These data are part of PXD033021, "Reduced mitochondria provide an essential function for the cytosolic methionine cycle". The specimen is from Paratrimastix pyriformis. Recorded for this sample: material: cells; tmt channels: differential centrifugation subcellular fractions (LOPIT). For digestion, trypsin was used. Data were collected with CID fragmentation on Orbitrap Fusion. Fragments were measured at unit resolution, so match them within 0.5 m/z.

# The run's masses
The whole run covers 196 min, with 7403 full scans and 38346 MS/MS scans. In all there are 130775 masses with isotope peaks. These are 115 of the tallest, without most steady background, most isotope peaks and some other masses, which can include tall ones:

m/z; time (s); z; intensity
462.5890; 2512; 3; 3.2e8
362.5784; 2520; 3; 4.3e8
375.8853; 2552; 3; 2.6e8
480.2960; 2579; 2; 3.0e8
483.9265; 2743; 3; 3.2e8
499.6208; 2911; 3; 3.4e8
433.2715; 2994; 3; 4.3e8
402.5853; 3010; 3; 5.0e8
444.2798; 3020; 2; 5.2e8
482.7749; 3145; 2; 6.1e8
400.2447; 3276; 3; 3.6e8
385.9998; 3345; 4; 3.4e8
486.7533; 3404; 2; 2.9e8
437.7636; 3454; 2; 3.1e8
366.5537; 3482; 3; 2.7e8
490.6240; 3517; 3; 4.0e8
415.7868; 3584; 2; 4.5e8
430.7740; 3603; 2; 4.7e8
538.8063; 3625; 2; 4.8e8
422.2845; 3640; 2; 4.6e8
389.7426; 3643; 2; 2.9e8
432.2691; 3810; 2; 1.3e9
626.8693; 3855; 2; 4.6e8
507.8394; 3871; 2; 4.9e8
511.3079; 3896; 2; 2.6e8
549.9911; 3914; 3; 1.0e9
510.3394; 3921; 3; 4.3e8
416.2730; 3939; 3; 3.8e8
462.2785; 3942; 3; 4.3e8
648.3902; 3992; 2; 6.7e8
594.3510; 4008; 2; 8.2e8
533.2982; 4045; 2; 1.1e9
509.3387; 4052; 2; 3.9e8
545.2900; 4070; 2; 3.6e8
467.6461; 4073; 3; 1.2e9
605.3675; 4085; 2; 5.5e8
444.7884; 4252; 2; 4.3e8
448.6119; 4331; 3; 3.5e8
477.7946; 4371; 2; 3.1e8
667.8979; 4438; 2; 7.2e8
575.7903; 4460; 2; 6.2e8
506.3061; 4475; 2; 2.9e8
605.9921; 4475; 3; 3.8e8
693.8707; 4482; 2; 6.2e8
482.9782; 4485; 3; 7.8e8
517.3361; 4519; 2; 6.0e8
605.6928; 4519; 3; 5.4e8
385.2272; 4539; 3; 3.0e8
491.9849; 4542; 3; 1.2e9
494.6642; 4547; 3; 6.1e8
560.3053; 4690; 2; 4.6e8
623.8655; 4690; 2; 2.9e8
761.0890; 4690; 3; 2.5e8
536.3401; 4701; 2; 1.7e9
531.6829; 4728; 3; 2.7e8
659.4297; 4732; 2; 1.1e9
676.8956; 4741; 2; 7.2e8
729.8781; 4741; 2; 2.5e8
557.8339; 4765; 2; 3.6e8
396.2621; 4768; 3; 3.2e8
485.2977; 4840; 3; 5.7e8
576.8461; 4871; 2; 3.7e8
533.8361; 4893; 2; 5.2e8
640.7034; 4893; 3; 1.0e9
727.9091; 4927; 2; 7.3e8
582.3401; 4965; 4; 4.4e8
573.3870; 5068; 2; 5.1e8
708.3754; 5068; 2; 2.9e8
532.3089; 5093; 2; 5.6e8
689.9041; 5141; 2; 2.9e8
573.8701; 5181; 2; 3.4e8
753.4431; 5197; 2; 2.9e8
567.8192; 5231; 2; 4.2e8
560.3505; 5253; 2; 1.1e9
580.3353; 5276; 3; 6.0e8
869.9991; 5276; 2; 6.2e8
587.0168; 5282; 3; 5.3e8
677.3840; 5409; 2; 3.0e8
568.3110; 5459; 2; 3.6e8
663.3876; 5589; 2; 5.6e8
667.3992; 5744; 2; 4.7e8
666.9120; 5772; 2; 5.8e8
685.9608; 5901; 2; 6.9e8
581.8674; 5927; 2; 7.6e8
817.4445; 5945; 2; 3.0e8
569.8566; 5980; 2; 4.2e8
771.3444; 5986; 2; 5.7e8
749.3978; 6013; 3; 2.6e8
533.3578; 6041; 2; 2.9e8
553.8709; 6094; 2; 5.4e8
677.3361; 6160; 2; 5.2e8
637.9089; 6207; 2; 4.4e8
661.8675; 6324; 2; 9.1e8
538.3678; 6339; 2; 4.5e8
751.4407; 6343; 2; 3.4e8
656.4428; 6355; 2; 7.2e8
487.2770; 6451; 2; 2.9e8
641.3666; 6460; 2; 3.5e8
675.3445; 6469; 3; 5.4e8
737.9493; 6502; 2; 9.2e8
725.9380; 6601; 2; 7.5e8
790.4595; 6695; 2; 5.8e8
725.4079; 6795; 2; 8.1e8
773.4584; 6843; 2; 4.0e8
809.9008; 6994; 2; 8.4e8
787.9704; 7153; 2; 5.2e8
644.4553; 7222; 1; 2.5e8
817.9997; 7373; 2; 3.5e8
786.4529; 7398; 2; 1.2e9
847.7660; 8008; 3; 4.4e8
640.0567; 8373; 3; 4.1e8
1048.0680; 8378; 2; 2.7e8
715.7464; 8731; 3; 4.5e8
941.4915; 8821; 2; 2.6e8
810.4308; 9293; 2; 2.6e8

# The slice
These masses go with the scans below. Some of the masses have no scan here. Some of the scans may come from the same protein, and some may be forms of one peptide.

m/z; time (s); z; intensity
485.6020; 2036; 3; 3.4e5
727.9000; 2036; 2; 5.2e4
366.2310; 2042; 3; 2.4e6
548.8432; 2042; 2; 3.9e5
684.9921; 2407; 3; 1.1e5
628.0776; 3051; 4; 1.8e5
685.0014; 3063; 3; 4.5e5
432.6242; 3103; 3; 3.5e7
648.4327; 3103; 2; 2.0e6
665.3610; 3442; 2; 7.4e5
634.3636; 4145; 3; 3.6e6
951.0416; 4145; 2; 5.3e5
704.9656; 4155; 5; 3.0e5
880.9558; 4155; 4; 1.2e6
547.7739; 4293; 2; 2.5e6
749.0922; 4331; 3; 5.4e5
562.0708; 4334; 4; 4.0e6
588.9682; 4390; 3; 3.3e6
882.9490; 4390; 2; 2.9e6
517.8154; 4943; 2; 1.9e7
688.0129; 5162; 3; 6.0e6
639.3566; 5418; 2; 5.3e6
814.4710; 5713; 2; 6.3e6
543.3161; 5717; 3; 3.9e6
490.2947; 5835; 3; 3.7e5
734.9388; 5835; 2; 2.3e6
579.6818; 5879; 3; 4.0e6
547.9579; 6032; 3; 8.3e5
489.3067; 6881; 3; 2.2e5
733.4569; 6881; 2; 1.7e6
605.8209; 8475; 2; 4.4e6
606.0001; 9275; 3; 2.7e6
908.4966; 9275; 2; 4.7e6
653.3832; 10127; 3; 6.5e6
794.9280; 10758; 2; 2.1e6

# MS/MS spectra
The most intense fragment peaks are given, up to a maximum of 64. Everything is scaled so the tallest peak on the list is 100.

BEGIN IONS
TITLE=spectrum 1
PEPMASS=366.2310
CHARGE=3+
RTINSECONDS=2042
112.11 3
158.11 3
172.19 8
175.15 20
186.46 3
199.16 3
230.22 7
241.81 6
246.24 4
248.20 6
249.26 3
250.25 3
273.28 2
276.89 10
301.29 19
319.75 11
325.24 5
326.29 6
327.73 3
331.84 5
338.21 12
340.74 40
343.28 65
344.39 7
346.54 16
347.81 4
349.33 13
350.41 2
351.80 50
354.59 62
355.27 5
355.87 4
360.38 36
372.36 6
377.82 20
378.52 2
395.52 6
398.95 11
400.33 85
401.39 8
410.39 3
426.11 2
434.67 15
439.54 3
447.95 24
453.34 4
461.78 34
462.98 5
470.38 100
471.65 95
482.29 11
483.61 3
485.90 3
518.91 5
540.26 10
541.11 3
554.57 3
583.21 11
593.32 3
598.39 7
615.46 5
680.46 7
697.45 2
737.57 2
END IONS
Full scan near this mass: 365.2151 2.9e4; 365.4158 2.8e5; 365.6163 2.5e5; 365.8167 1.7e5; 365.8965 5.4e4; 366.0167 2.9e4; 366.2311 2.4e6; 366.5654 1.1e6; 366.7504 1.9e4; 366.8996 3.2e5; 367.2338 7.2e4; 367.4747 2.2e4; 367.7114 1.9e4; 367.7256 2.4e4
Fragment annotation:
y1: 175.15
y2: 246.24
y3: 343.28
y6: 697.45
y6++: 349.33
y7++: 398.95
b1: 301.29
b2: 400.33
b4: 598.39
b5++: 377.82
b7++: 461.78
y4-NH3: 482.29
a1: 273.28
a2: 372.36
p-H2O+++: 360.38
b2 isotope: 401.39
Sequence: [TMT6plex]-AVPTRPAR
Reliability: 0.99

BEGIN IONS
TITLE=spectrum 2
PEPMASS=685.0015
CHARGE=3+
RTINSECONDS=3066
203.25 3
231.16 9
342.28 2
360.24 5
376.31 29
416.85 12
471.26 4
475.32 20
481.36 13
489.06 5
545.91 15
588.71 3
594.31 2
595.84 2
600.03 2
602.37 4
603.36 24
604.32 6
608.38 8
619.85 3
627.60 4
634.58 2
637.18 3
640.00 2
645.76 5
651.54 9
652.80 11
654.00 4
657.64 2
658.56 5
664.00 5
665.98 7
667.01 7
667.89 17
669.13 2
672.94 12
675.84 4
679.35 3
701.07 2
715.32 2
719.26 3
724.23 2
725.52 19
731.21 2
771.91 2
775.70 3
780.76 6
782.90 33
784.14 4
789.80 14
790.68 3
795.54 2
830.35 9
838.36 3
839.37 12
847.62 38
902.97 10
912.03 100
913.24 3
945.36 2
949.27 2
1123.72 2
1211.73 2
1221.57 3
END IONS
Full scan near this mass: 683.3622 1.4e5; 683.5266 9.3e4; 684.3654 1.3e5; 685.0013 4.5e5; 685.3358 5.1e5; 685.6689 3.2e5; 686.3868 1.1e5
Fragment annotation:
y1: 376.31
y2: 475.32
y3++: 416.85
y4++: 481.36
y5++: 545.91
y6++: 603.36
y7++: 667.89
y8++: 725.52
y9++: 782.90
y10++: 847.62
y11++: 912.03
y12+++: 651.54
b2: 231.16
b3: 360.24
b6: 719.26
b10: 1221.57
b11++: 789.80
b12++: 839.37
y11-H2O++: 902.97
b4-H2O: 471.26
a2: 203.25
b7-H2O or b12-H2O++: 830.35
Sequence: TEEEDDEDEEK[TMT6plex]VK[TMT6plex]
Reliability: 0.99

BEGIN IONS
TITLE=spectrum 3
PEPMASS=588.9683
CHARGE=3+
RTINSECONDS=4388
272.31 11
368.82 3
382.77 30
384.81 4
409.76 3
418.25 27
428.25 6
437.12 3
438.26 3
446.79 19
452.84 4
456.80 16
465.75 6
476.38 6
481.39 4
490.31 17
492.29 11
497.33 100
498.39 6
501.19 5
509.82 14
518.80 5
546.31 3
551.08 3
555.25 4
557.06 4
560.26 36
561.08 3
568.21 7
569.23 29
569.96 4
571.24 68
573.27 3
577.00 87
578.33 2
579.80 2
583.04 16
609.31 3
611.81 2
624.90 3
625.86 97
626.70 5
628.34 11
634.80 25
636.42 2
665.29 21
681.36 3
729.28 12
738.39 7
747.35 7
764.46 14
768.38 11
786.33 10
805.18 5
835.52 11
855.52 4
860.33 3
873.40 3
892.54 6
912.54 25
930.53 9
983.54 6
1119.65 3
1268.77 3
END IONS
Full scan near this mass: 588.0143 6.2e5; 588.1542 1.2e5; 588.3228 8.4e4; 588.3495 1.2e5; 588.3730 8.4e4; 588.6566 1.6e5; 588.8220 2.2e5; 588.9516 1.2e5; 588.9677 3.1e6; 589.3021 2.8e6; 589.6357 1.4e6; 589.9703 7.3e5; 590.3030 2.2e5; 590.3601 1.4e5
Fragment annotation:
y2: 272.31
y4: 497.33
y5: 628.34
y6: 729.28
y7: 786.33
y8: 873.40
y9: 930.53
y9++: 465.75
b4: 665.29
b5: 764.46
b5++: 382.77
b6: 835.52
b6++: 418.25
b7: 892.54
b7++: 446.79
b8++: 490.31
b9++: 518.80
b10++: 569.23
y7-H2O: 768.38
y9-H2O++: 456.80
y10-H2O: 983.54
y10-H2O++: 492.29
b8-H2O++: 481.39
b9-H2O++: 509.82
b10-H2O: 1119.65
b10-H2O++: 560.26
b11-H2O++: 625.86
b13-H2O++: 738.39
p-H2O+++: 583.04
y4 isotope: 498.39
Sequence: [TMT6plex]-SYANVAGSGTMPQPR
Reliability: 0.99

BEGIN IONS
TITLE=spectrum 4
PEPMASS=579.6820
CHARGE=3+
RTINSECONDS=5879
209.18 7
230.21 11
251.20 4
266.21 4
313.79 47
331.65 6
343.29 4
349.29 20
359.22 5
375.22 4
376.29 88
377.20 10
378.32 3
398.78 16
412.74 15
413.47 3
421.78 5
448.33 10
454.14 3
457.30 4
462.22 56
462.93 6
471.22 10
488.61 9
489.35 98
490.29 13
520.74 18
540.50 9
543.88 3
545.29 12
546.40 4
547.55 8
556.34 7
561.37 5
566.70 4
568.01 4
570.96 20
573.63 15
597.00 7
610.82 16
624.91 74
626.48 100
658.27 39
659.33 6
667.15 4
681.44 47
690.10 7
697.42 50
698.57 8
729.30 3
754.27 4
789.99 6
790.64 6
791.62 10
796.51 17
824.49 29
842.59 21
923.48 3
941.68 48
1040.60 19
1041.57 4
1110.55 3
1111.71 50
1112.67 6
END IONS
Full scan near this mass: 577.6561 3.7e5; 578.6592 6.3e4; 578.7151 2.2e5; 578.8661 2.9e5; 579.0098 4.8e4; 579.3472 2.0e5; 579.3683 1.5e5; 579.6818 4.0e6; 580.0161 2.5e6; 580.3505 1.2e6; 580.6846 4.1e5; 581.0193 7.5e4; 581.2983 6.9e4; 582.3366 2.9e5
Fragment annotation:
y1: 376.29
y2: 489.35
y3: 626.48
y3++: 313.79
y4: 697.42
y4++: 349.29
y5: 796.51
y5++: 398.78
y6++: 448.33
y8++: 540.50
y9++: 597.00
y11++: 690.10
b3: 545.29
b4: 658.27
b6: 842.59
b6++: 421.78
b7: 941.68
b7++: 471.22
b8: 1040.60
b8++: 520.74
b9: 1111.71
b9++: 556.34
b10++: 624.91
b11++: 681.44
b6-H2O: 824.49
b6-H2O++: 412.74
b7-H2O: 923.48
b7-H2O++: 462.22
p-H2O+++: 573.63
y1 isotope: 377.20
y2 isotope: 490.29
b3 isotope: 546.40
b4 isotope: 659.33
y4 isotope: 698.57
b8 isotope: 1041.57
b9 isotope: 1112.67
Sequence: [TMT6plex]-EGELPSVVAHLK[TMT6plex]
Reliability: 0.99

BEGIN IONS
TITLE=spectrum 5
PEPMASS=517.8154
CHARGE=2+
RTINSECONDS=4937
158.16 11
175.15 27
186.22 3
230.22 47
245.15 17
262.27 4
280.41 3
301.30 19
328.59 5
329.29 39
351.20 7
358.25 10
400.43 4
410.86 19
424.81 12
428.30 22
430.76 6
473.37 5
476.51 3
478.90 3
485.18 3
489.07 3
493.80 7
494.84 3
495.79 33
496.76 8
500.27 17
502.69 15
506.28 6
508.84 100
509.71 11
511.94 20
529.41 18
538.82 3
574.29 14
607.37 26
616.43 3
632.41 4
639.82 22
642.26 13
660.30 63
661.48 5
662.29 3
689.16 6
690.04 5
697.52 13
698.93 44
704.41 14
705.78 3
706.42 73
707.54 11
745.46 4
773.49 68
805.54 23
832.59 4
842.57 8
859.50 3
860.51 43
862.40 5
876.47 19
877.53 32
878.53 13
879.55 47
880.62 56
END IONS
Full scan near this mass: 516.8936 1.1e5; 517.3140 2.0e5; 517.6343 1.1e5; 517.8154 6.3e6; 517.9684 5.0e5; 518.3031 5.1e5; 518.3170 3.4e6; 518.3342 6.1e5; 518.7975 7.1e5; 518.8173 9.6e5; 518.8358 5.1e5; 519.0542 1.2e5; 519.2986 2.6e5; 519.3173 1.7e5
Fragment annotation:
y1: 175.15
y2: 262.27
y4: 506.28
y5: 607.37
y6: 706.42
b1: 329.29
b2: 428.30
b3: 529.41
b4: 660.30
b5: 773.49
b6: 860.51
y1-NH3: 158.16
y2-NH3: 245.15
y3-NH3: 358.25
b6-H2O: 842.57
a1: 301.30
a2: 400.43
a4: 632.41
a5: 745.46
a6: 832.59
p-H2O++: 508.84
b4 isotope: 661.48
y6 isotope: 707.54
Sequence: [TMT6plex]-VVTMLSR
Reliability: 0.99

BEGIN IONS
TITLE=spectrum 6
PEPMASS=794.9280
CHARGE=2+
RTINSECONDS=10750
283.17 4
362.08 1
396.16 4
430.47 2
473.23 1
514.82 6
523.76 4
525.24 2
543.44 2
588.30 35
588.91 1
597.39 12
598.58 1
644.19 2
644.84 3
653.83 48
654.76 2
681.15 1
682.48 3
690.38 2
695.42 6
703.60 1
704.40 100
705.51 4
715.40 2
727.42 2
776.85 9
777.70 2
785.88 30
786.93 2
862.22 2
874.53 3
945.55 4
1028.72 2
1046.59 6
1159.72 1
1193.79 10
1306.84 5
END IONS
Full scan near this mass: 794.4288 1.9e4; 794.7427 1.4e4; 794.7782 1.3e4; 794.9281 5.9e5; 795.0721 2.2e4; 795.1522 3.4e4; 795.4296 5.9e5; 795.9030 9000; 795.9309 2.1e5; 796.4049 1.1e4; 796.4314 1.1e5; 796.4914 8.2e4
Fragment annotation:
y2: 283.17
y3: 396.16
b2: 430.47
b5: 727.42
b6: 874.53
b7: 945.55
b8: 1046.59
b9: 1193.79
b10: 1306.84
p-H2O++: 785.88
Sequence: [TMT6plex]-SLPAEFATFLTY
Reliability: 0.99

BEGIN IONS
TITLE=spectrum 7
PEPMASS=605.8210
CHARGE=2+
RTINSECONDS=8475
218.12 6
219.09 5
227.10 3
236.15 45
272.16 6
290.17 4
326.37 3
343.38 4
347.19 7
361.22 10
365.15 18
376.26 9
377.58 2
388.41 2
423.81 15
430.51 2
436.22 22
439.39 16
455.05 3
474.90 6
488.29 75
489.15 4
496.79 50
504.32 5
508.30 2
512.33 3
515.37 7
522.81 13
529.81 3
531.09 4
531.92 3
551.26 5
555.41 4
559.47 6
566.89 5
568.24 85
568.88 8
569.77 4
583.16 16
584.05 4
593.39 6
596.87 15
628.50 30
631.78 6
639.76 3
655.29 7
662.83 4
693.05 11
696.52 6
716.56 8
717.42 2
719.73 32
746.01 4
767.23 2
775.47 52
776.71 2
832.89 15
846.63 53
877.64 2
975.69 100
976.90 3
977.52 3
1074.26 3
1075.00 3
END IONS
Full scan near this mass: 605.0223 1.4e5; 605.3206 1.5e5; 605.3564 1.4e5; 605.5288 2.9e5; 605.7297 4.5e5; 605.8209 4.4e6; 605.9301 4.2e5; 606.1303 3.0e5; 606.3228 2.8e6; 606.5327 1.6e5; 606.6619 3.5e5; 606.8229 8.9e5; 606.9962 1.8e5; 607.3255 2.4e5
Fragment annotation:
y2: 236.15
y3: 365.15
y4: 436.22
y5: 583.16
b1: 343.38
b3: 515.37
b4: 628.50
b5: 775.47
b6: 846.63
b7: 975.69
y2-H2O: 218.12
y3-H2O: 347.19
p-H2O++: 596.87
y5 isotope: 584.05
Sequence: [TMT6plex]-LTALFAEC[Carbamidomethyl]G
Reliability: 0.99

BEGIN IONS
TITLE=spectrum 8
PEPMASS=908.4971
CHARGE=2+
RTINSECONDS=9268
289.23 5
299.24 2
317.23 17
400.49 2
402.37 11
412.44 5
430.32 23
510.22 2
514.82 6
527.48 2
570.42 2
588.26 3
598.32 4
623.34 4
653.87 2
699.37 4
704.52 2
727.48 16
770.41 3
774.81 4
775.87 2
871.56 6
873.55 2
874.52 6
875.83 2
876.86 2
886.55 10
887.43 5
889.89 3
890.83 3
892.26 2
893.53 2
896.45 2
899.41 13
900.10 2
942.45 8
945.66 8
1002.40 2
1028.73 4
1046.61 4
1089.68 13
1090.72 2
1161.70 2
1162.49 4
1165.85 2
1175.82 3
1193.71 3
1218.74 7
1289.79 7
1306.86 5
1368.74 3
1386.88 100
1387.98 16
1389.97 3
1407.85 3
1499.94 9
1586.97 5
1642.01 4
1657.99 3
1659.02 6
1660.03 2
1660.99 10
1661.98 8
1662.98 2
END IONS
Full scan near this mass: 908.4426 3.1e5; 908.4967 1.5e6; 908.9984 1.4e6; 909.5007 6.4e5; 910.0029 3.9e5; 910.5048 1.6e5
Relative to scan 6, the neutral mass is about 227.14 Da heavier. Recurring here: that scan's b2, b5, b6, b7, b8, b9 and b10. Shifted by that mass: scan 6's y2 to 510.22 (y4 here), y3 to 623.34 (y5 here).
Fragment annotation:
y4: 510.22
y5: 623.34
y6: 770.41
y7: 871.56
y8: 942.45
y9: 1089.68
y10: 1218.74
y11: 1289.79
y12: 1386.88
y13: 1499.94
b1: 317.23
b2: 430.32
b3: 527.48
b5: 727.48
b6: 874.52
b7: 945.66
b8: 1046.61
b9: 1193.71
b10: 1306.86
b11: 1407.85
b13: 1642.01
y12-H2O: 1368.74
b2-H2O: 412.44
b8-H2O: 1028.73
b9-H2O: 1175.82
b11-H2O: 1389.97
a1: 289.23
a2: 402.37
p-H2O++: 899.41
y9 isotope: 1090.72
y12 isotope: 1387.98
Sequence: [TMT6plex]-SLPAEFATFLTYAR
Reliability: 0.99

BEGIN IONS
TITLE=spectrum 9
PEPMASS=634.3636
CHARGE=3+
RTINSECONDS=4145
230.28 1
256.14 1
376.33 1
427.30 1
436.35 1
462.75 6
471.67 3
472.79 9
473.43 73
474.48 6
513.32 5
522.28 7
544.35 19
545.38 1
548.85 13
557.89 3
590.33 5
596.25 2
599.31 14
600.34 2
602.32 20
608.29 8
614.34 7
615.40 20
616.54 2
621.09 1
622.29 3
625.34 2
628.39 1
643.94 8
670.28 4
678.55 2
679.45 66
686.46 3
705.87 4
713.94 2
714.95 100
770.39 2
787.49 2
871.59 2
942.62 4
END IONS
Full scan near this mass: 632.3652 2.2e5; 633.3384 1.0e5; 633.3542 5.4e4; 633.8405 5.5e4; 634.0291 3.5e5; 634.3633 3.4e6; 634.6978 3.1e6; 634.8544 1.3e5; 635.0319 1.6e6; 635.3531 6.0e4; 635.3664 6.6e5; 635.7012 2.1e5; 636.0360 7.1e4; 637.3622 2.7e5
Fragment annotation:
y2: 473.43
y3: 544.35
y4: 615.40
y5: 686.46
y6: 787.49
b4: 602.32
b9++: 522.28
b11++: 608.29
b12++: 643.94
b13++: 679.45
b14++: 714.95
b8-H2O++: 462.75
b10-H2O++: 548.85
b11-H2O++: 599.31
b13-H2O++: 670.28
b14-H2O++: 705.87
y2 isotope: 474.48
y3 isotope: 545.38
y4 isotope: 616.54
Sequence: [TMT6plex]-ETAAPATATATAAAPK[TMT6plex]
Reliability: 0.99

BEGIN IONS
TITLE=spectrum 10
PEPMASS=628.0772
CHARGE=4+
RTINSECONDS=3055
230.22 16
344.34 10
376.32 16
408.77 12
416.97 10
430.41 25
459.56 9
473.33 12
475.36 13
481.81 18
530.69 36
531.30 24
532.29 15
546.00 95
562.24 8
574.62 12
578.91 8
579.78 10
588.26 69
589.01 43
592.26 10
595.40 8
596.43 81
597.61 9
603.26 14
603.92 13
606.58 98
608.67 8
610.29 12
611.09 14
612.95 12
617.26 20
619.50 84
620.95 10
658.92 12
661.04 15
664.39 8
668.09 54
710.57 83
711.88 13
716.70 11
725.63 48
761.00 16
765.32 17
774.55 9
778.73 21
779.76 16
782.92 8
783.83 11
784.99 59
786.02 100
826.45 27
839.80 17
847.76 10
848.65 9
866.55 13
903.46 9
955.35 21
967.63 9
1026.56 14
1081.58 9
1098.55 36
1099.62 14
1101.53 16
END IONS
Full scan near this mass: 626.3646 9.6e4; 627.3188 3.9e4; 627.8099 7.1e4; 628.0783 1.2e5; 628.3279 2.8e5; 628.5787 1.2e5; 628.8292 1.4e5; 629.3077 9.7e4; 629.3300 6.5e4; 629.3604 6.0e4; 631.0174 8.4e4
Against scan 2, the neutral mass is about 456.30 Da heavier. Shared peaks include scan 2's y1, y2, y3++, y5++, y7++, y8++, y9++ and y10++.
Fragment annotation:
y1: 376.32
y2: 475.36
y3++: 416.97
y5++: 546.00
y7++: 668.09
y8++: 725.63
y9++: 782.92
y10++: 847.76
b4++: 344.34
b5++: 408.77
b6++: 473.33
b7++: 530.69
b8++: 588.26
b10++: 710.57
b12++: 839.80
Sequence: [TMT6plex]-ARTEEEDDEDEEK[TMT6plex]VK[TMT6plex]
Reliability: 0.99

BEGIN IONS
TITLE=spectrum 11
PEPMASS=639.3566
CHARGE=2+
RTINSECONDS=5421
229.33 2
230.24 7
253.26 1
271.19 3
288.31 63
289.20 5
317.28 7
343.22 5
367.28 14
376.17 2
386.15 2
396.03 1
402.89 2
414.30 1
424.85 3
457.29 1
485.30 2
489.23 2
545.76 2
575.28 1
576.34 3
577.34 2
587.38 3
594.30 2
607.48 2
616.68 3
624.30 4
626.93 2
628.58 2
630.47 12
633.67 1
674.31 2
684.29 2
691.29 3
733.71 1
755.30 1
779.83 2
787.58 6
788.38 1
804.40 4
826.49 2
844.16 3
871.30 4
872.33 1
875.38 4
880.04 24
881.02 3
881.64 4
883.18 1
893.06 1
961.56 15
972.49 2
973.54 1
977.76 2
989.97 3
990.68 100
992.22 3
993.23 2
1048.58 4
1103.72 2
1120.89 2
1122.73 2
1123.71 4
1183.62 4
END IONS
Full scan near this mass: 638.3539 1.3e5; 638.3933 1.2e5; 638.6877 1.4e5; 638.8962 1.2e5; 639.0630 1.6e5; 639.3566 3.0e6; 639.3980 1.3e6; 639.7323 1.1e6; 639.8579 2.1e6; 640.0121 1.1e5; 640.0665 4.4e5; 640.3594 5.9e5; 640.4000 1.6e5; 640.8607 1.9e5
Fragment annotation:
y2: 288.31
y5: 587.38
y8: 961.56
b1: 317.28
b4: 691.29
b5: 804.40
b6: 875.38
b7: 990.68
b8: 1103.72
y2-NH3: 271.19
b4-NH3: 674.31
b5-NH3: 787.58
p-H2O++: 630.47
Sequence: [TMT6plex]-SPYNLADLR
Reliability: 0.99

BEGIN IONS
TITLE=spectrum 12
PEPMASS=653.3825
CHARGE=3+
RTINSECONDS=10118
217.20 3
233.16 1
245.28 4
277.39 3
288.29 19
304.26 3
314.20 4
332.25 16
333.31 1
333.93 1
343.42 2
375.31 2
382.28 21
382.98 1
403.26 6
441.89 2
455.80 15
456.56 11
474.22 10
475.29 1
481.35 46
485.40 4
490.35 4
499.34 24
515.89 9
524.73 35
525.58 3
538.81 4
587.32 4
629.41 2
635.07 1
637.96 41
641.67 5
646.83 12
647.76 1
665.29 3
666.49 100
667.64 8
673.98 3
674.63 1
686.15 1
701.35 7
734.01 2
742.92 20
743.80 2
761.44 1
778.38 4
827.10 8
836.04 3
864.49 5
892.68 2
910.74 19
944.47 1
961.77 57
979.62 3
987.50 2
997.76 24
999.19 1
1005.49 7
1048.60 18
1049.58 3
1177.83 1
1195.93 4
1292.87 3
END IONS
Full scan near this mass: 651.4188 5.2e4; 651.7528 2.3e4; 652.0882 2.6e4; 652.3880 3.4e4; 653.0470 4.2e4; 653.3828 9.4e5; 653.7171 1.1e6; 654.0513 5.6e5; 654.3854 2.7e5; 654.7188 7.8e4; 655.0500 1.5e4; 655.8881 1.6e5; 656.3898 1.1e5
Compared with scan 11, the neutral mass is about 680.43 Da heavier. The peaks in common include scan 11's y2, y5 and y8. Shifted by that mass: scan 11's b1 to 997.76 (b7 here).
Fragment annotation:
y2: 288.29
y3: 403.26
y4: 474.22
y5: 587.32
y6: 701.35
y7: 864.49
y8: 961.77
y8++: 481.35
y9: 1048.60
y9++: 524.73
y11: 1292.87
y11++: 646.83
b4: 666.49
b5++: 382.28
b6: 910.74
b6++: 455.80
b7: 997.76
b7++: 499.34
b9++: 629.41
b13++: 836.04
y9-H2O++: 515.89
y11-H2O++: 637.96
b7-H2O: 979.62
b7-H2O++: 490.35
b13-H2O++: 827.10
b11++ or y13-H2O++: 742.92
y4 isotope: 475.29
b4 isotope: 667.64
y9 isotope: 1049.58
Sequence: [TMT6plex]-IIPLPFSPYNLADLR
Reliability: 0.99

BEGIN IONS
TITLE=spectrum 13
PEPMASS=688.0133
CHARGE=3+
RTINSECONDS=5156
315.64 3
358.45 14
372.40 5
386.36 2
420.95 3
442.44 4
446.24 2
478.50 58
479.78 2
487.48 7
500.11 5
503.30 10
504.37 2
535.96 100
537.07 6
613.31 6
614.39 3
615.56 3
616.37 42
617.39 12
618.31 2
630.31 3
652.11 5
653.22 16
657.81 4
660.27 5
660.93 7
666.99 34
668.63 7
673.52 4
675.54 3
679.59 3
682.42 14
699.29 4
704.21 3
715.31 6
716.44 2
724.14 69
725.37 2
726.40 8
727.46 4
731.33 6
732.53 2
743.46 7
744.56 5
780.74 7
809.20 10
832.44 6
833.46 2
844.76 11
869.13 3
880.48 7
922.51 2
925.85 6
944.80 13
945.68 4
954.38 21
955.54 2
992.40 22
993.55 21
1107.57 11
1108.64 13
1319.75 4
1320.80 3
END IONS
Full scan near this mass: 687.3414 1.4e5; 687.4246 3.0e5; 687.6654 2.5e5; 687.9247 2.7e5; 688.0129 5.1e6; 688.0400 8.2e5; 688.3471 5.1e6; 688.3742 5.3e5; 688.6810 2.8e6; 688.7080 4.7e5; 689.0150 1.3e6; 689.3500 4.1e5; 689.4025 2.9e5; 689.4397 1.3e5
Fragment annotation:
y4: 446.24
y5: 503.30
y6: 616.37
y7: 731.33
y8: 832.44
y9: 992.40
y10: 1107.57
y12++: 660.27
b1: 386.36
b4: 743.46
b4++: 372.40
b6++: 478.50
b7++: 535.96
b10++: 724.14
b12++: 809.20
b13++: 844.76
b15++: 944.80
a1: 358.45
p-H2O+++: 682.42
y5 isotope: 504.37
y6 isotope: 617.39
y7 isotope: 732.53
y8 isotope: 833.46
Sequence: [TMT6plex]-RPFIPDDC[Carbamidomethyl]TDLGAAER
Reliability: 0.99

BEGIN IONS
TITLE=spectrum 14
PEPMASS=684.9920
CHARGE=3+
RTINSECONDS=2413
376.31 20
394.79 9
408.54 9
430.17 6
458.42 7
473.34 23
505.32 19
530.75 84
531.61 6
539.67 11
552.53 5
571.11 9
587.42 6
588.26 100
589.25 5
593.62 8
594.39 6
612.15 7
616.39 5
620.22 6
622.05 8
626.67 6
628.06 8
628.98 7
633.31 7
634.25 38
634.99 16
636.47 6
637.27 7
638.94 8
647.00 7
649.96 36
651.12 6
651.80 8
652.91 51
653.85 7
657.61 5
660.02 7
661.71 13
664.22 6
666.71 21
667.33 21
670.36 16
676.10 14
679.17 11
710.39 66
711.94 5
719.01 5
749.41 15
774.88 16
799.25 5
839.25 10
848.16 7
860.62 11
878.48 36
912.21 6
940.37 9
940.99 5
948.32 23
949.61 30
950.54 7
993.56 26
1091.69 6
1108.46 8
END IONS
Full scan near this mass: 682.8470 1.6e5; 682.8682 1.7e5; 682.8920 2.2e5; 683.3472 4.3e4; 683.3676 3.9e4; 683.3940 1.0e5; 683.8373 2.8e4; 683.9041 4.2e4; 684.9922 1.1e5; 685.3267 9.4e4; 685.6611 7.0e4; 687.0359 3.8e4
Relative to scan 10, the neutral mass is about 456.33 Da lighter. Shared peaks include that scan's b6++, b7++, b8++, b10++ and y1.
Fragment annotation:
y1: 376.31
y2: 505.32
y3: 634.25
y4: 749.41
y5: 878.48
y6: 993.56
y7: 1108.46
b6++: 473.34
b7++: 530.75
b8++: 588.26
b9++: 652.91
b10++: 710.39
b11++: 774.88
b12++: 839.25
y3-H2O: 616.39
b4-NH3: 670.36
p-H2O+++: 679.17
Sequence: [TMT6plex]-ARTEEEDDEDEEK[TMT6plex]
Reliability: 0.99

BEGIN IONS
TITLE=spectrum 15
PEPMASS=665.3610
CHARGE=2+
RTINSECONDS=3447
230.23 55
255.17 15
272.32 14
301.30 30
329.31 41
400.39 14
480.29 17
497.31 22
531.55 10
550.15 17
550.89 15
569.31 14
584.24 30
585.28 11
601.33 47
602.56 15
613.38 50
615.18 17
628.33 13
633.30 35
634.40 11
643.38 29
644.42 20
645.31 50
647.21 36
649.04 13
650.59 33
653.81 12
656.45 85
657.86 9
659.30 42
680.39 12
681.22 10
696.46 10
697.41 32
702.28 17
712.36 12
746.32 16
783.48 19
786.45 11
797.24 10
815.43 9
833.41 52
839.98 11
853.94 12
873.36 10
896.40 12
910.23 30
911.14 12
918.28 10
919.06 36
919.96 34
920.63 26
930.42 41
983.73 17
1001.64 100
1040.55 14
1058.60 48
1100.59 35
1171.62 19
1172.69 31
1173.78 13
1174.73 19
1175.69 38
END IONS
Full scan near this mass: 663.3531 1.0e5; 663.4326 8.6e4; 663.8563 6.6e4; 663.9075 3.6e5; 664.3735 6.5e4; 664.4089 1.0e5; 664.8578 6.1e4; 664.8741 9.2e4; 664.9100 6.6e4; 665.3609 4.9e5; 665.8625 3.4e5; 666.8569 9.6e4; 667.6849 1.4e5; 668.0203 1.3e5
Against scan 3, the neutral mass is about 435.18 Da lighter. The peaks in common include that scan's y2, y4, y5, y7, y8 and y9. Moved by the same mass: that scan's b5 to 329.31 (b1 here).
Fragment annotation:
y2: 272.32
y4: 497.31
y5: 628.33
y7: 786.45
y8: 873.36
y9: 930.42
y10: 1001.64
b1: 329.31
b5: 601.33
b6: 702.28
b7: 833.41
b9: 1058.60
y2-NH3: 255.17
y4-NH3: 480.29
y6-NH3: 712.36
b7-H2O: 815.43
b9-H2O: 1040.55
a1: 301.30
b2 or y3: 400.39
p-H2O++: 656.45
Sequence: [TMT6plex]-VAGSGTMPQPR
Reliability: 0.99

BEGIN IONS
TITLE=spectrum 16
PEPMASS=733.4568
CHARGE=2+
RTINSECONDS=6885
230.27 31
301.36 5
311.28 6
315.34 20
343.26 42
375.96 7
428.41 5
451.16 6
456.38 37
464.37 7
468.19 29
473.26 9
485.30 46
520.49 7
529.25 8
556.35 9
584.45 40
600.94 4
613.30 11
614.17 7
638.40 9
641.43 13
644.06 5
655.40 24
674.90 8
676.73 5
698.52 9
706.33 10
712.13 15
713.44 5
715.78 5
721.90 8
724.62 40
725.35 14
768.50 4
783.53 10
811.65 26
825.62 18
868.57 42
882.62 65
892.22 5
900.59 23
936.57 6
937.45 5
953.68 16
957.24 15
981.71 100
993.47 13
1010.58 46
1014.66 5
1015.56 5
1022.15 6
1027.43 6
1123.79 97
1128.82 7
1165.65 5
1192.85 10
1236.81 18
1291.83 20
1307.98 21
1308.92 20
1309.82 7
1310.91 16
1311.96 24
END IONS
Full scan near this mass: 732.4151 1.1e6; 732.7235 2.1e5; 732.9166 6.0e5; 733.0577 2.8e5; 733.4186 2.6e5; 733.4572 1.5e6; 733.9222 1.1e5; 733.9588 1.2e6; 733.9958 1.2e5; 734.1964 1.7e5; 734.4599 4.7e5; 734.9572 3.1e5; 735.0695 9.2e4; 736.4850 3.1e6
Fragment annotation:
y4: 485.30
y6: 655.40
y7: 768.50
y8: 825.62
y9: 882.62
y10: 1010.58
y11: 1123.79
b1: 343.26
b2: 456.38
b3: 584.45
b4: 641.43
b5: 698.52
b6: 811.65
b7: 868.57
b8: 981.71
b10: 1192.85
b11: 1291.83
y6-NH3: 638.40
a1: 315.34
a2: 428.41
a3: 556.35
a6: 783.53
a8: 953.68
p-H2O++: 724.62
Sequence: [TMT6plex]-ILQGGIGIPNVR
Reliability: 0.99

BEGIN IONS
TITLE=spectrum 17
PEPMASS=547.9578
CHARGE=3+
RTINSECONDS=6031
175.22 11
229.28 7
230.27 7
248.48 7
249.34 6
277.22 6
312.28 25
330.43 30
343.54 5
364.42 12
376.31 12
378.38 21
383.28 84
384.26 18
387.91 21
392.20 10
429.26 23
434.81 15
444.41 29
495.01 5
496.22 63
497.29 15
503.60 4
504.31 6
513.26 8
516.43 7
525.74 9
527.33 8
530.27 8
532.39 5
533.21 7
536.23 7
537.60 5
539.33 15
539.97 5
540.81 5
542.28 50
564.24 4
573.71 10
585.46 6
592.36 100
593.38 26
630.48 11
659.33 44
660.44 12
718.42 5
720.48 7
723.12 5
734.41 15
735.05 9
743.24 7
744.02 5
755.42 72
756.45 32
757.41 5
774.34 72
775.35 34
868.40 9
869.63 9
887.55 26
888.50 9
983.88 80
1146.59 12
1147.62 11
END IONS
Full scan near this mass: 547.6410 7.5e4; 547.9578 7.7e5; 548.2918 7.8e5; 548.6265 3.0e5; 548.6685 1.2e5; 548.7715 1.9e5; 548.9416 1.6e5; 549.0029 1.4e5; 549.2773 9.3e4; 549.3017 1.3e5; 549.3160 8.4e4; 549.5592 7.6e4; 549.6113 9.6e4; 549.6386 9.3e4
Fragment annotation:
y1: 175.22
y2: 312.28
y3: 383.28
y4: 496.22
y5: 659.33
y5++: 330.43
y6: 774.34
y6++: 387.91
y7: 887.55
y7++: 444.41
y8++: 525.74
b2: 429.26
b3: 592.36
b4: 755.42
b4++: 378.38
b5: 868.40
b5++: 434.81
b7: 1146.59
b7++: 573.71
b8++: 630.48
b10++: 734.41
p-H2O+++: 542.28
y3 isotope: 384.26
y4 isotope: 497.29
b3 isotope: 593.38
y5 isotope: 660.44
b4 isotope: 756.45
y6 isotope: 775.35
y7 isotope: 888.50
Sequence: [TMT6plex]-AQYYLDYLAHR
Reliability: 0.99

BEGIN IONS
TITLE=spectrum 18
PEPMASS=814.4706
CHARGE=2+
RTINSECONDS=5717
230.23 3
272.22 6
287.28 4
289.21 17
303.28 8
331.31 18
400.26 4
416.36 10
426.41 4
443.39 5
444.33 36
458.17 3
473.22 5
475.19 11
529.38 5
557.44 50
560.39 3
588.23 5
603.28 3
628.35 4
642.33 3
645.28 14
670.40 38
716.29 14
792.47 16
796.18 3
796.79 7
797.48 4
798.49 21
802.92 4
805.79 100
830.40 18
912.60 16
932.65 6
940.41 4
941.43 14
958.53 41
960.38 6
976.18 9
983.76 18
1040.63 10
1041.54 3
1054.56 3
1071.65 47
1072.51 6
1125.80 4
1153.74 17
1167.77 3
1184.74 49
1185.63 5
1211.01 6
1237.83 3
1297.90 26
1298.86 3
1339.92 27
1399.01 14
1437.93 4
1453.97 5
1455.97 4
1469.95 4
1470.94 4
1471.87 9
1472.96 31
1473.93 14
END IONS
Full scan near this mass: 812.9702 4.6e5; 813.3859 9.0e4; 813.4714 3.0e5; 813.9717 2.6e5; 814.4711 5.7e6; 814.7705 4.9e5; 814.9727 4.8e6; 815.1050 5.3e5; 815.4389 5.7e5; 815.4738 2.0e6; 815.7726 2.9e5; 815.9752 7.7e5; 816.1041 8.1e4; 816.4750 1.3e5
Fragment annotation:
y2: 289.21
y4: 475.19
y5: 588.23
y6: 645.28
y7: 716.29
y8: 830.40
y9: 958.53
y10: 1071.65
y11: 1184.74
y12: 1297.90
b1: 331.31
b2: 444.33
b3: 557.44
b4: 670.40
b5: 798.49
b6: 912.60
b7: 983.76
b8: 1040.63
b9: 1153.74
b10: 1211.01
b11: 1339.92
b12: 1453.97
y2-NH3: 272.22
y3-H2O: 400.26
y4-NH3: 458.17
y6-NH3: 628.35
y9-H2O: 940.41
y9-NH3: 941.43
y10-NH3: 1054.56
y11-NH3: 1167.77
b2-H2O: 426.41
a1: 303.28
a2: 416.36
a3: 529.38
a9: 1125.80
p-H2O++: 805.79
b8 isotope: 1041.54
y10 isotope: 1072.51
y11 isotope: 1185.63
y12 isotope: 1298.86
Sequence: [TMT6plex]-TILIQNAGLGENR
Reliability: 0.99

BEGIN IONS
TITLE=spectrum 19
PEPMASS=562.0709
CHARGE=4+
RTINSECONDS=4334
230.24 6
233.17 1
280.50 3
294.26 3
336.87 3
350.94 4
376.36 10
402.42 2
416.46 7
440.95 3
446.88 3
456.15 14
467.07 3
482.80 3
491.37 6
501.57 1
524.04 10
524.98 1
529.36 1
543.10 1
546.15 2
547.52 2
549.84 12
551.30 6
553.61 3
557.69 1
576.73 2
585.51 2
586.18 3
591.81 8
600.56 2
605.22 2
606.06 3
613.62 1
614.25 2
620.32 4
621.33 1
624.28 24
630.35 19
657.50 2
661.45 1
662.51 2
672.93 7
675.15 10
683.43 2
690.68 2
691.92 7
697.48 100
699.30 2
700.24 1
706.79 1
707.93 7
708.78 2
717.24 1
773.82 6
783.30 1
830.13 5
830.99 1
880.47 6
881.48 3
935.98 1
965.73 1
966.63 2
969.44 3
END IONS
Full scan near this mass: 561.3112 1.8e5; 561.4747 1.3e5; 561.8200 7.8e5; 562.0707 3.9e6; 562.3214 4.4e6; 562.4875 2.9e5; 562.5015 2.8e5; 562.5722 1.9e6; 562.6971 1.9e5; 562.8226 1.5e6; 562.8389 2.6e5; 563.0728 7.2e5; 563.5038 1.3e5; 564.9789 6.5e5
Fragment annotation:
y1: 376.36
y2: 491.37
y3: 620.32
y5: 880.47
y7++: 600.56
y9++: 707.93
y11++: 830.13
b1++: 294.26
b3++: 416.46
b5++: 524.04
b7+++: 456.15
b11+++: 624.28
y3 isotope: 621.33
y5 isotope: 881.48
Sequence: [TMT6plex]-K[TMT6plex]LMTNYRPYEDK[TMT6plex]
Reliability: 0.99

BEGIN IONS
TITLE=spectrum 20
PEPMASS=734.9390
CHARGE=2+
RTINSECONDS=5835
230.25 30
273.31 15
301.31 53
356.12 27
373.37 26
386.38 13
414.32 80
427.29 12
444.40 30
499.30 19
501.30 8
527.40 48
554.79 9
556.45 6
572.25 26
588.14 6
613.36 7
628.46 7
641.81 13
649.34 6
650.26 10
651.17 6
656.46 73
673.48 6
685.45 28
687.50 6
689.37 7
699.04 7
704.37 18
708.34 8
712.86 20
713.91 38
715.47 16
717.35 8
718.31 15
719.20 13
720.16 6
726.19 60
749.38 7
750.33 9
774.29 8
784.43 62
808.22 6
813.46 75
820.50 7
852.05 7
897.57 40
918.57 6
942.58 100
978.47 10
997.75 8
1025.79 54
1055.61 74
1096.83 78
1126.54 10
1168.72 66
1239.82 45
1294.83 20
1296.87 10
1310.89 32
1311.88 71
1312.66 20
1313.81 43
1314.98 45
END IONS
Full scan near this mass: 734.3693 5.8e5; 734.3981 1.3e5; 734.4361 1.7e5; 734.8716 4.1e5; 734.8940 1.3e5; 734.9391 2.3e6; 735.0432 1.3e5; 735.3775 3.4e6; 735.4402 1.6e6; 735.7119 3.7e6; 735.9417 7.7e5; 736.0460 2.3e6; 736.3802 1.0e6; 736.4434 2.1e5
Fragment annotation:
y3: 373.37
y4: 444.40
y5: 572.25
y6: 685.45
y7: 813.46
y8: 942.58
y9: 1055.61
y10: 1168.72
b1: 301.31
b2: 414.32
b3: 527.40
b4: 656.46
b5: 784.43
b6: 897.57
b7: 1025.79
b8: 1096.83
b10: 1294.83
y4-NH3: 427.29
a1: 273.31
a2: 386.38
a3: 499.30
a4: 628.46
a7: 997.75
p-H2O++: 726.19
Sequence: [TMT6plex]-ALIEQLQAPTR
Reliability: 0.99

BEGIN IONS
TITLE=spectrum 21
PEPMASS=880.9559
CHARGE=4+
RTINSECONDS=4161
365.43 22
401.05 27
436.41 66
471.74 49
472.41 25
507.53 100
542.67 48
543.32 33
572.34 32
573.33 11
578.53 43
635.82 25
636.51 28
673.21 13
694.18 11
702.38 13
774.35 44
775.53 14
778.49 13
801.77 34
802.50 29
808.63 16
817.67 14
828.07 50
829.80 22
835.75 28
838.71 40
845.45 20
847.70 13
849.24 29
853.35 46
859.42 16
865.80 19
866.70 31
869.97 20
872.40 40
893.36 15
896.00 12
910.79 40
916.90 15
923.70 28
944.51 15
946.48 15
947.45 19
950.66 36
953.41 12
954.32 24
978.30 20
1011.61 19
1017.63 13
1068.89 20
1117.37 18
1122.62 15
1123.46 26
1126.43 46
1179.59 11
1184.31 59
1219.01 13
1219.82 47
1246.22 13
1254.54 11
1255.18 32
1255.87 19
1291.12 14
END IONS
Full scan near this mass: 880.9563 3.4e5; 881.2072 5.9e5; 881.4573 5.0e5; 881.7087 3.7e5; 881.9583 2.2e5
Fragment annotation:
y6: 572.34
y7: 673.21
y8: 774.35
y9: 845.45
y10: 946.48
y11: 1017.63
y15++: 838.71
y16++: 896.00
y17++: 953.41
y19++: 1068.89
y20++: 1126.43
y22++: 1219.01
y23++: 1254.54
b3++: 365.43
b4++: 401.05
b5++: 436.41
b6++: 471.74
b7++: 507.53
b8++: 543.32
b9++: 578.53
b13++: 808.63
b15++: 923.70
b18+++: 801.77
b19+++: 835.75
b20+++: 859.42
y6 isotope: 573.33
y8 isotope: 775.53
Sequence: [TMT6plex]-K[TMT6plex]AAAAAAAADDDDDDEK[TMT6plex]ATATATTPAAASR
Reliability: 0.99

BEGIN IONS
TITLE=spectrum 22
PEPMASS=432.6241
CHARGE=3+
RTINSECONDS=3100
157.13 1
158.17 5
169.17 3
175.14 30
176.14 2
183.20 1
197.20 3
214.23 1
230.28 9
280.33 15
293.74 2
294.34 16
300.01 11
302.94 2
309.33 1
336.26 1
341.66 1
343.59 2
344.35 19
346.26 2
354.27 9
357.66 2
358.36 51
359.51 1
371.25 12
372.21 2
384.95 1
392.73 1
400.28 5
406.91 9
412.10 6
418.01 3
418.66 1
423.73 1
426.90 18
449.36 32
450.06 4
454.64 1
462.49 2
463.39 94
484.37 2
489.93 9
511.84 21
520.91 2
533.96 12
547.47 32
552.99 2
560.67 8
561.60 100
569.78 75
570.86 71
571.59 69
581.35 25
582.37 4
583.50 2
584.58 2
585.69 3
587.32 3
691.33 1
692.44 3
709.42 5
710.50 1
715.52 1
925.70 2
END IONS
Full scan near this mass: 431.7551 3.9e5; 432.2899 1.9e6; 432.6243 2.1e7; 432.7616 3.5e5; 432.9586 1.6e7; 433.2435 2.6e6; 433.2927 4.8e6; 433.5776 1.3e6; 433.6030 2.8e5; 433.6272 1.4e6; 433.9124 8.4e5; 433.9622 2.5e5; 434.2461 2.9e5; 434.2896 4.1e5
Fragment annotation:
y1: 175.14
y3: 371.25
y5: 581.35
y6: 709.42
b1: 587.32
b1++: 294.34
b2++: 358.36
b3++: 406.91
b4++: 463.39
b5++: 511.84
b6++: 561.60
y1-NH3: 158.17
y3-NH3: 354.27
y6-NH3: 692.44
p-H2O+++: 426.90
y3 isotope: 372.21
y5 isotope: 582.37
y6 isotope: 710.50
Sequence: [TMT6plex]-K[TMT6plex]QPIPVR
Reliability: 0.99

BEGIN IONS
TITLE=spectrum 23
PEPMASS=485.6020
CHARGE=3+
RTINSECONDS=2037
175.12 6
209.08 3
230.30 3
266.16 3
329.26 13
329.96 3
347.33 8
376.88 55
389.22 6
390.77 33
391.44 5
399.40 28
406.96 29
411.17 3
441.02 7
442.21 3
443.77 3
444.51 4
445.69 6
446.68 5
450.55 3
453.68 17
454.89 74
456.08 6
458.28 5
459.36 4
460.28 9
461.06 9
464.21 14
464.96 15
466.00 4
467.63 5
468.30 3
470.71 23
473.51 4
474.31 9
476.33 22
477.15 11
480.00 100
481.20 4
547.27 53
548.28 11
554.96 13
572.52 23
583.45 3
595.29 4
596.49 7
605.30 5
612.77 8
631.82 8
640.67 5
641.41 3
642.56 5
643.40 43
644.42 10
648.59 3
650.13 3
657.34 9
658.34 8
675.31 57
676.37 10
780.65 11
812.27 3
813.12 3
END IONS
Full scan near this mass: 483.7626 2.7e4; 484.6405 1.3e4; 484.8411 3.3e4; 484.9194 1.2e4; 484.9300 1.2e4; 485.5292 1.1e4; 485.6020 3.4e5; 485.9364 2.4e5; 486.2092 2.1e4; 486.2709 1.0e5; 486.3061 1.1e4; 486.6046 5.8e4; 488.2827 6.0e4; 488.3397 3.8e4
Fragment annotation:
y1: 175.12
y3: 347.33
y4: 476.33
y5: 547.27
y6: 675.31
y7++: 406.96
b2: 444.51
b3: 572.52
b4: 643.40
b5: 780.65
b5++: 390.77
b6++: 454.89
b8++: 554.96
y4-H2O: 458.28
y3-H2O or y6-H2O++: 329.26
p-H2O+++: 480.00
y5 isotope: 548.28
b4 isotope: 644.42
y6 isotope: 676.37
Sequence: [TMT6plex]-TLQAHQAETAR
Reliability: 0.99

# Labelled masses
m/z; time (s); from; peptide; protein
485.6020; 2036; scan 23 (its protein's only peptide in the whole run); [TMT6plex]-TLQAHQAETAR; CrcB-like protein (A0ABQ8UG16) (rests on one peptide)
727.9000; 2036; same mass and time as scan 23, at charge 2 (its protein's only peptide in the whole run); [TMT6plex]-TLQAHQAETAR; CrcB-like protein (A0ABQ8UG16) (rests on one peptide)
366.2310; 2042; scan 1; [TMT6plex]-AVPTRPAR; Ribosomal protein L1 (A0ABQ8UA40)
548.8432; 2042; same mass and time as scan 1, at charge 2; [TMT6plex]-AVPTRPAR; Ribosomal protein L1 (A0ABQ8UA40)
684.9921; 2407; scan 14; [TMT6plex]-ARTEEEDDEDEEK[TMT6plex]; Ribosomal protein L1 (A0ABQ8UA40)
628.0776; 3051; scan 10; [TMT6plex]-ARTEEEDDEDEEK[TMT6plex]VK[TMT6plex]; Ribosomal protein L1 (A0ABQ8UA40)
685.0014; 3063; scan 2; TEEEDDEDEEK[TMT6plex]VK[TMT6plex]; Ribosomal protein L1 (A0ABQ8UA40)
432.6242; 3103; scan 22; [TMT6plex]-K[TMT6plex]QPIPVR; Ribosomal protein L1 (A0ABQ8UA40)
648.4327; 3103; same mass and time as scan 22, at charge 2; [TMT6plex]-K[TMT6plex]QPIPVR; Ribosomal protein L1 (A0ABQ8UA40)
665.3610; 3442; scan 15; [TMT6plex]-VAGSGTMPQPR; Nuclear transport factor 2 (A0ABQ8UTJ8)
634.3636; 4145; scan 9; [TMT6plex]-ETAAPATATATAAAPK[TMT6plex]; Ribosomal protein L1 (A0ABQ8UA40)
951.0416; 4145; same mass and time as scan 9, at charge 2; [TMT6plex]-ETAAPATATATAAAPK[TMT6plex]; Ribosomal protein L1 (A0ABQ8UA40)
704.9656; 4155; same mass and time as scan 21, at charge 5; [TMT6plex]-K[TMT6plex]AAAAAAAADDDDDDEK[TMT6plex]ATATATTPAAASR; Ribosomal protein L1 (A0ABQ8UA40)
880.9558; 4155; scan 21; [TMT6plex]-K[TMT6plex]AAAAAAAADDDDDDEK[TMT6plex]ATATATTPAAASR; Ribosomal protein L1 (A0ABQ8UA40)
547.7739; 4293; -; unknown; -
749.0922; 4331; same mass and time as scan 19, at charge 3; [TMT6plex]-K[TMT6plex]LMTNYRPYEDK[TMT6plex]; Ribosomal protein L1 (A0ABQ8UA40)
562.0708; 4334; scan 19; [TMT6plex]-K[TMT6plex]LMTNYRPYEDK[TMT6plex]; Ribosomal protein L1 (A0ABQ8UA40)
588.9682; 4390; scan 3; [TMT6plex]-SYANVAGSGTMPQPR; Nuclear transport factor 2 (A0ABQ8UTJ8)
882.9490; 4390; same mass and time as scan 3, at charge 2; [TMT6plex]-SYANVAGSGTMPQPR; Nuclear transport factor 2 (A0ABQ8UTJ8)
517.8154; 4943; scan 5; [TMT6plex]-VVTMLSR; Ribosomal protein L1 (A0ABQ8UA40)
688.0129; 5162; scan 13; [TMT6plex]-RPFIPDDC[Carbamidomethyl]TDLGAAER; Pre-mRNA-splicing factor ISY1 (A0ABQ8ULX5)
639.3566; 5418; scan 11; [TMT6plex]-SPYNLADLR; Ribosomal protein L1 (A0ABQ8UA40)
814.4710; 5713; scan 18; [TMT6plex]-TILIQNAGLGENR; Pre-mRNA-splicing factor ISY1 (A0ABQ8ULX5)
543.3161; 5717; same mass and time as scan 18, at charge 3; [TMT6plex]-TILIQNAGLGENR; Pre-mRNA-splicing factor ISY1 (A0ABQ8ULX5)
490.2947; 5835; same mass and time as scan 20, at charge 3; [TMT6plex]-ALIEQLQAPTR; Uncharacterized protein (A0ABQ8UTG7)
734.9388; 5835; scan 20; [TMT6plex]-ALIEQLQAPTR; Uncharacterized protein (A0ABQ8UTG7)
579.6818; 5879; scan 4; [TMT6plex]-EGELPSVVAHLK[TMT6plex]; Ribosomal protein L1 (A0ABQ8UA40)
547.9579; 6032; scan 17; [TMT6plex]-AQYYLDYLAHR; Uncharacterized protein (A0ABQ8UTG7)
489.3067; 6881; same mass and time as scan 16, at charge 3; [TMT6plex]-ILQGGIGIPNVR; non-specific serine/threonine protein kinase (A0ABQ8U8H0)
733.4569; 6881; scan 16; [TMT6plex]-ILQGGIGIPNVR; non-specific serine/threonine protein kinase (A0ABQ8U8H0)
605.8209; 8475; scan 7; [TMT6plex]-LTALFAEC[Carbamidomethyl]G; Nuclear transport factor 2 (A0ABQ8UTJ8)
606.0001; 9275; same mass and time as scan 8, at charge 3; [TMT6plex]-SLPAEFATFLTYAR; non-specific serine/threonine protein kinase (A0ABQ8U8H0)
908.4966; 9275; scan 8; [TMT6plex]-SLPAEFATFLTYAR; non-specific serine/threonine protein kinase (A0ABQ8U8H0)
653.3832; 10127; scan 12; [TMT6plex]-IIPLPFSPYNLADLR; Ribosomal protein L1 (A0ABQ8UA40)
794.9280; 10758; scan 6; [TMT6plex]-SLPAEFATFLTY; non-specific serine/threonine protein kinase (A0ABQ8U8H0)

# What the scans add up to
- Scans 1, 2, 4, 5, 9, 10, 11, 12, 14, 19, 21 and 22: 12 peptides of Ribosomal protein L1 (PAPYR_10299, A0ABQ8UA40). These scans cover residues 50-64, 95-106, 122-128, 139-145, 167-178, 294-323, 329-344 and 352-374 of its 531 residues.
- Scans 3, 7 and 15: 3 peptides of Nuclear transport factor 2 (PAPYR_1340, A0ABQ8UTJ8). These scans cover residues 269-283 and 308-316 of its 470 residues.
- Scans 6, 8 and 16: 3 peptides of non-specific serine/threonine protein kinase (PAPYR_9415, A0ABQ8U8H0). These scans cover residues 105-116 and 290-303 of its 498 residues.
- Scans 13 and 18: 2 peptides of Pre-mRNA-splicing factor ISY1 (PAPYR_3572, A0ABQ8ULX5). These scans cover residues 30-45 and 58-70 of its 306 residues.
- Scans 17 and 20: 2 peptides of Uncharacterized protein (PAPYR_2431, A0ABQ8UTG7). These scans cover residues 172-182 and 672-682 of its 754 residues.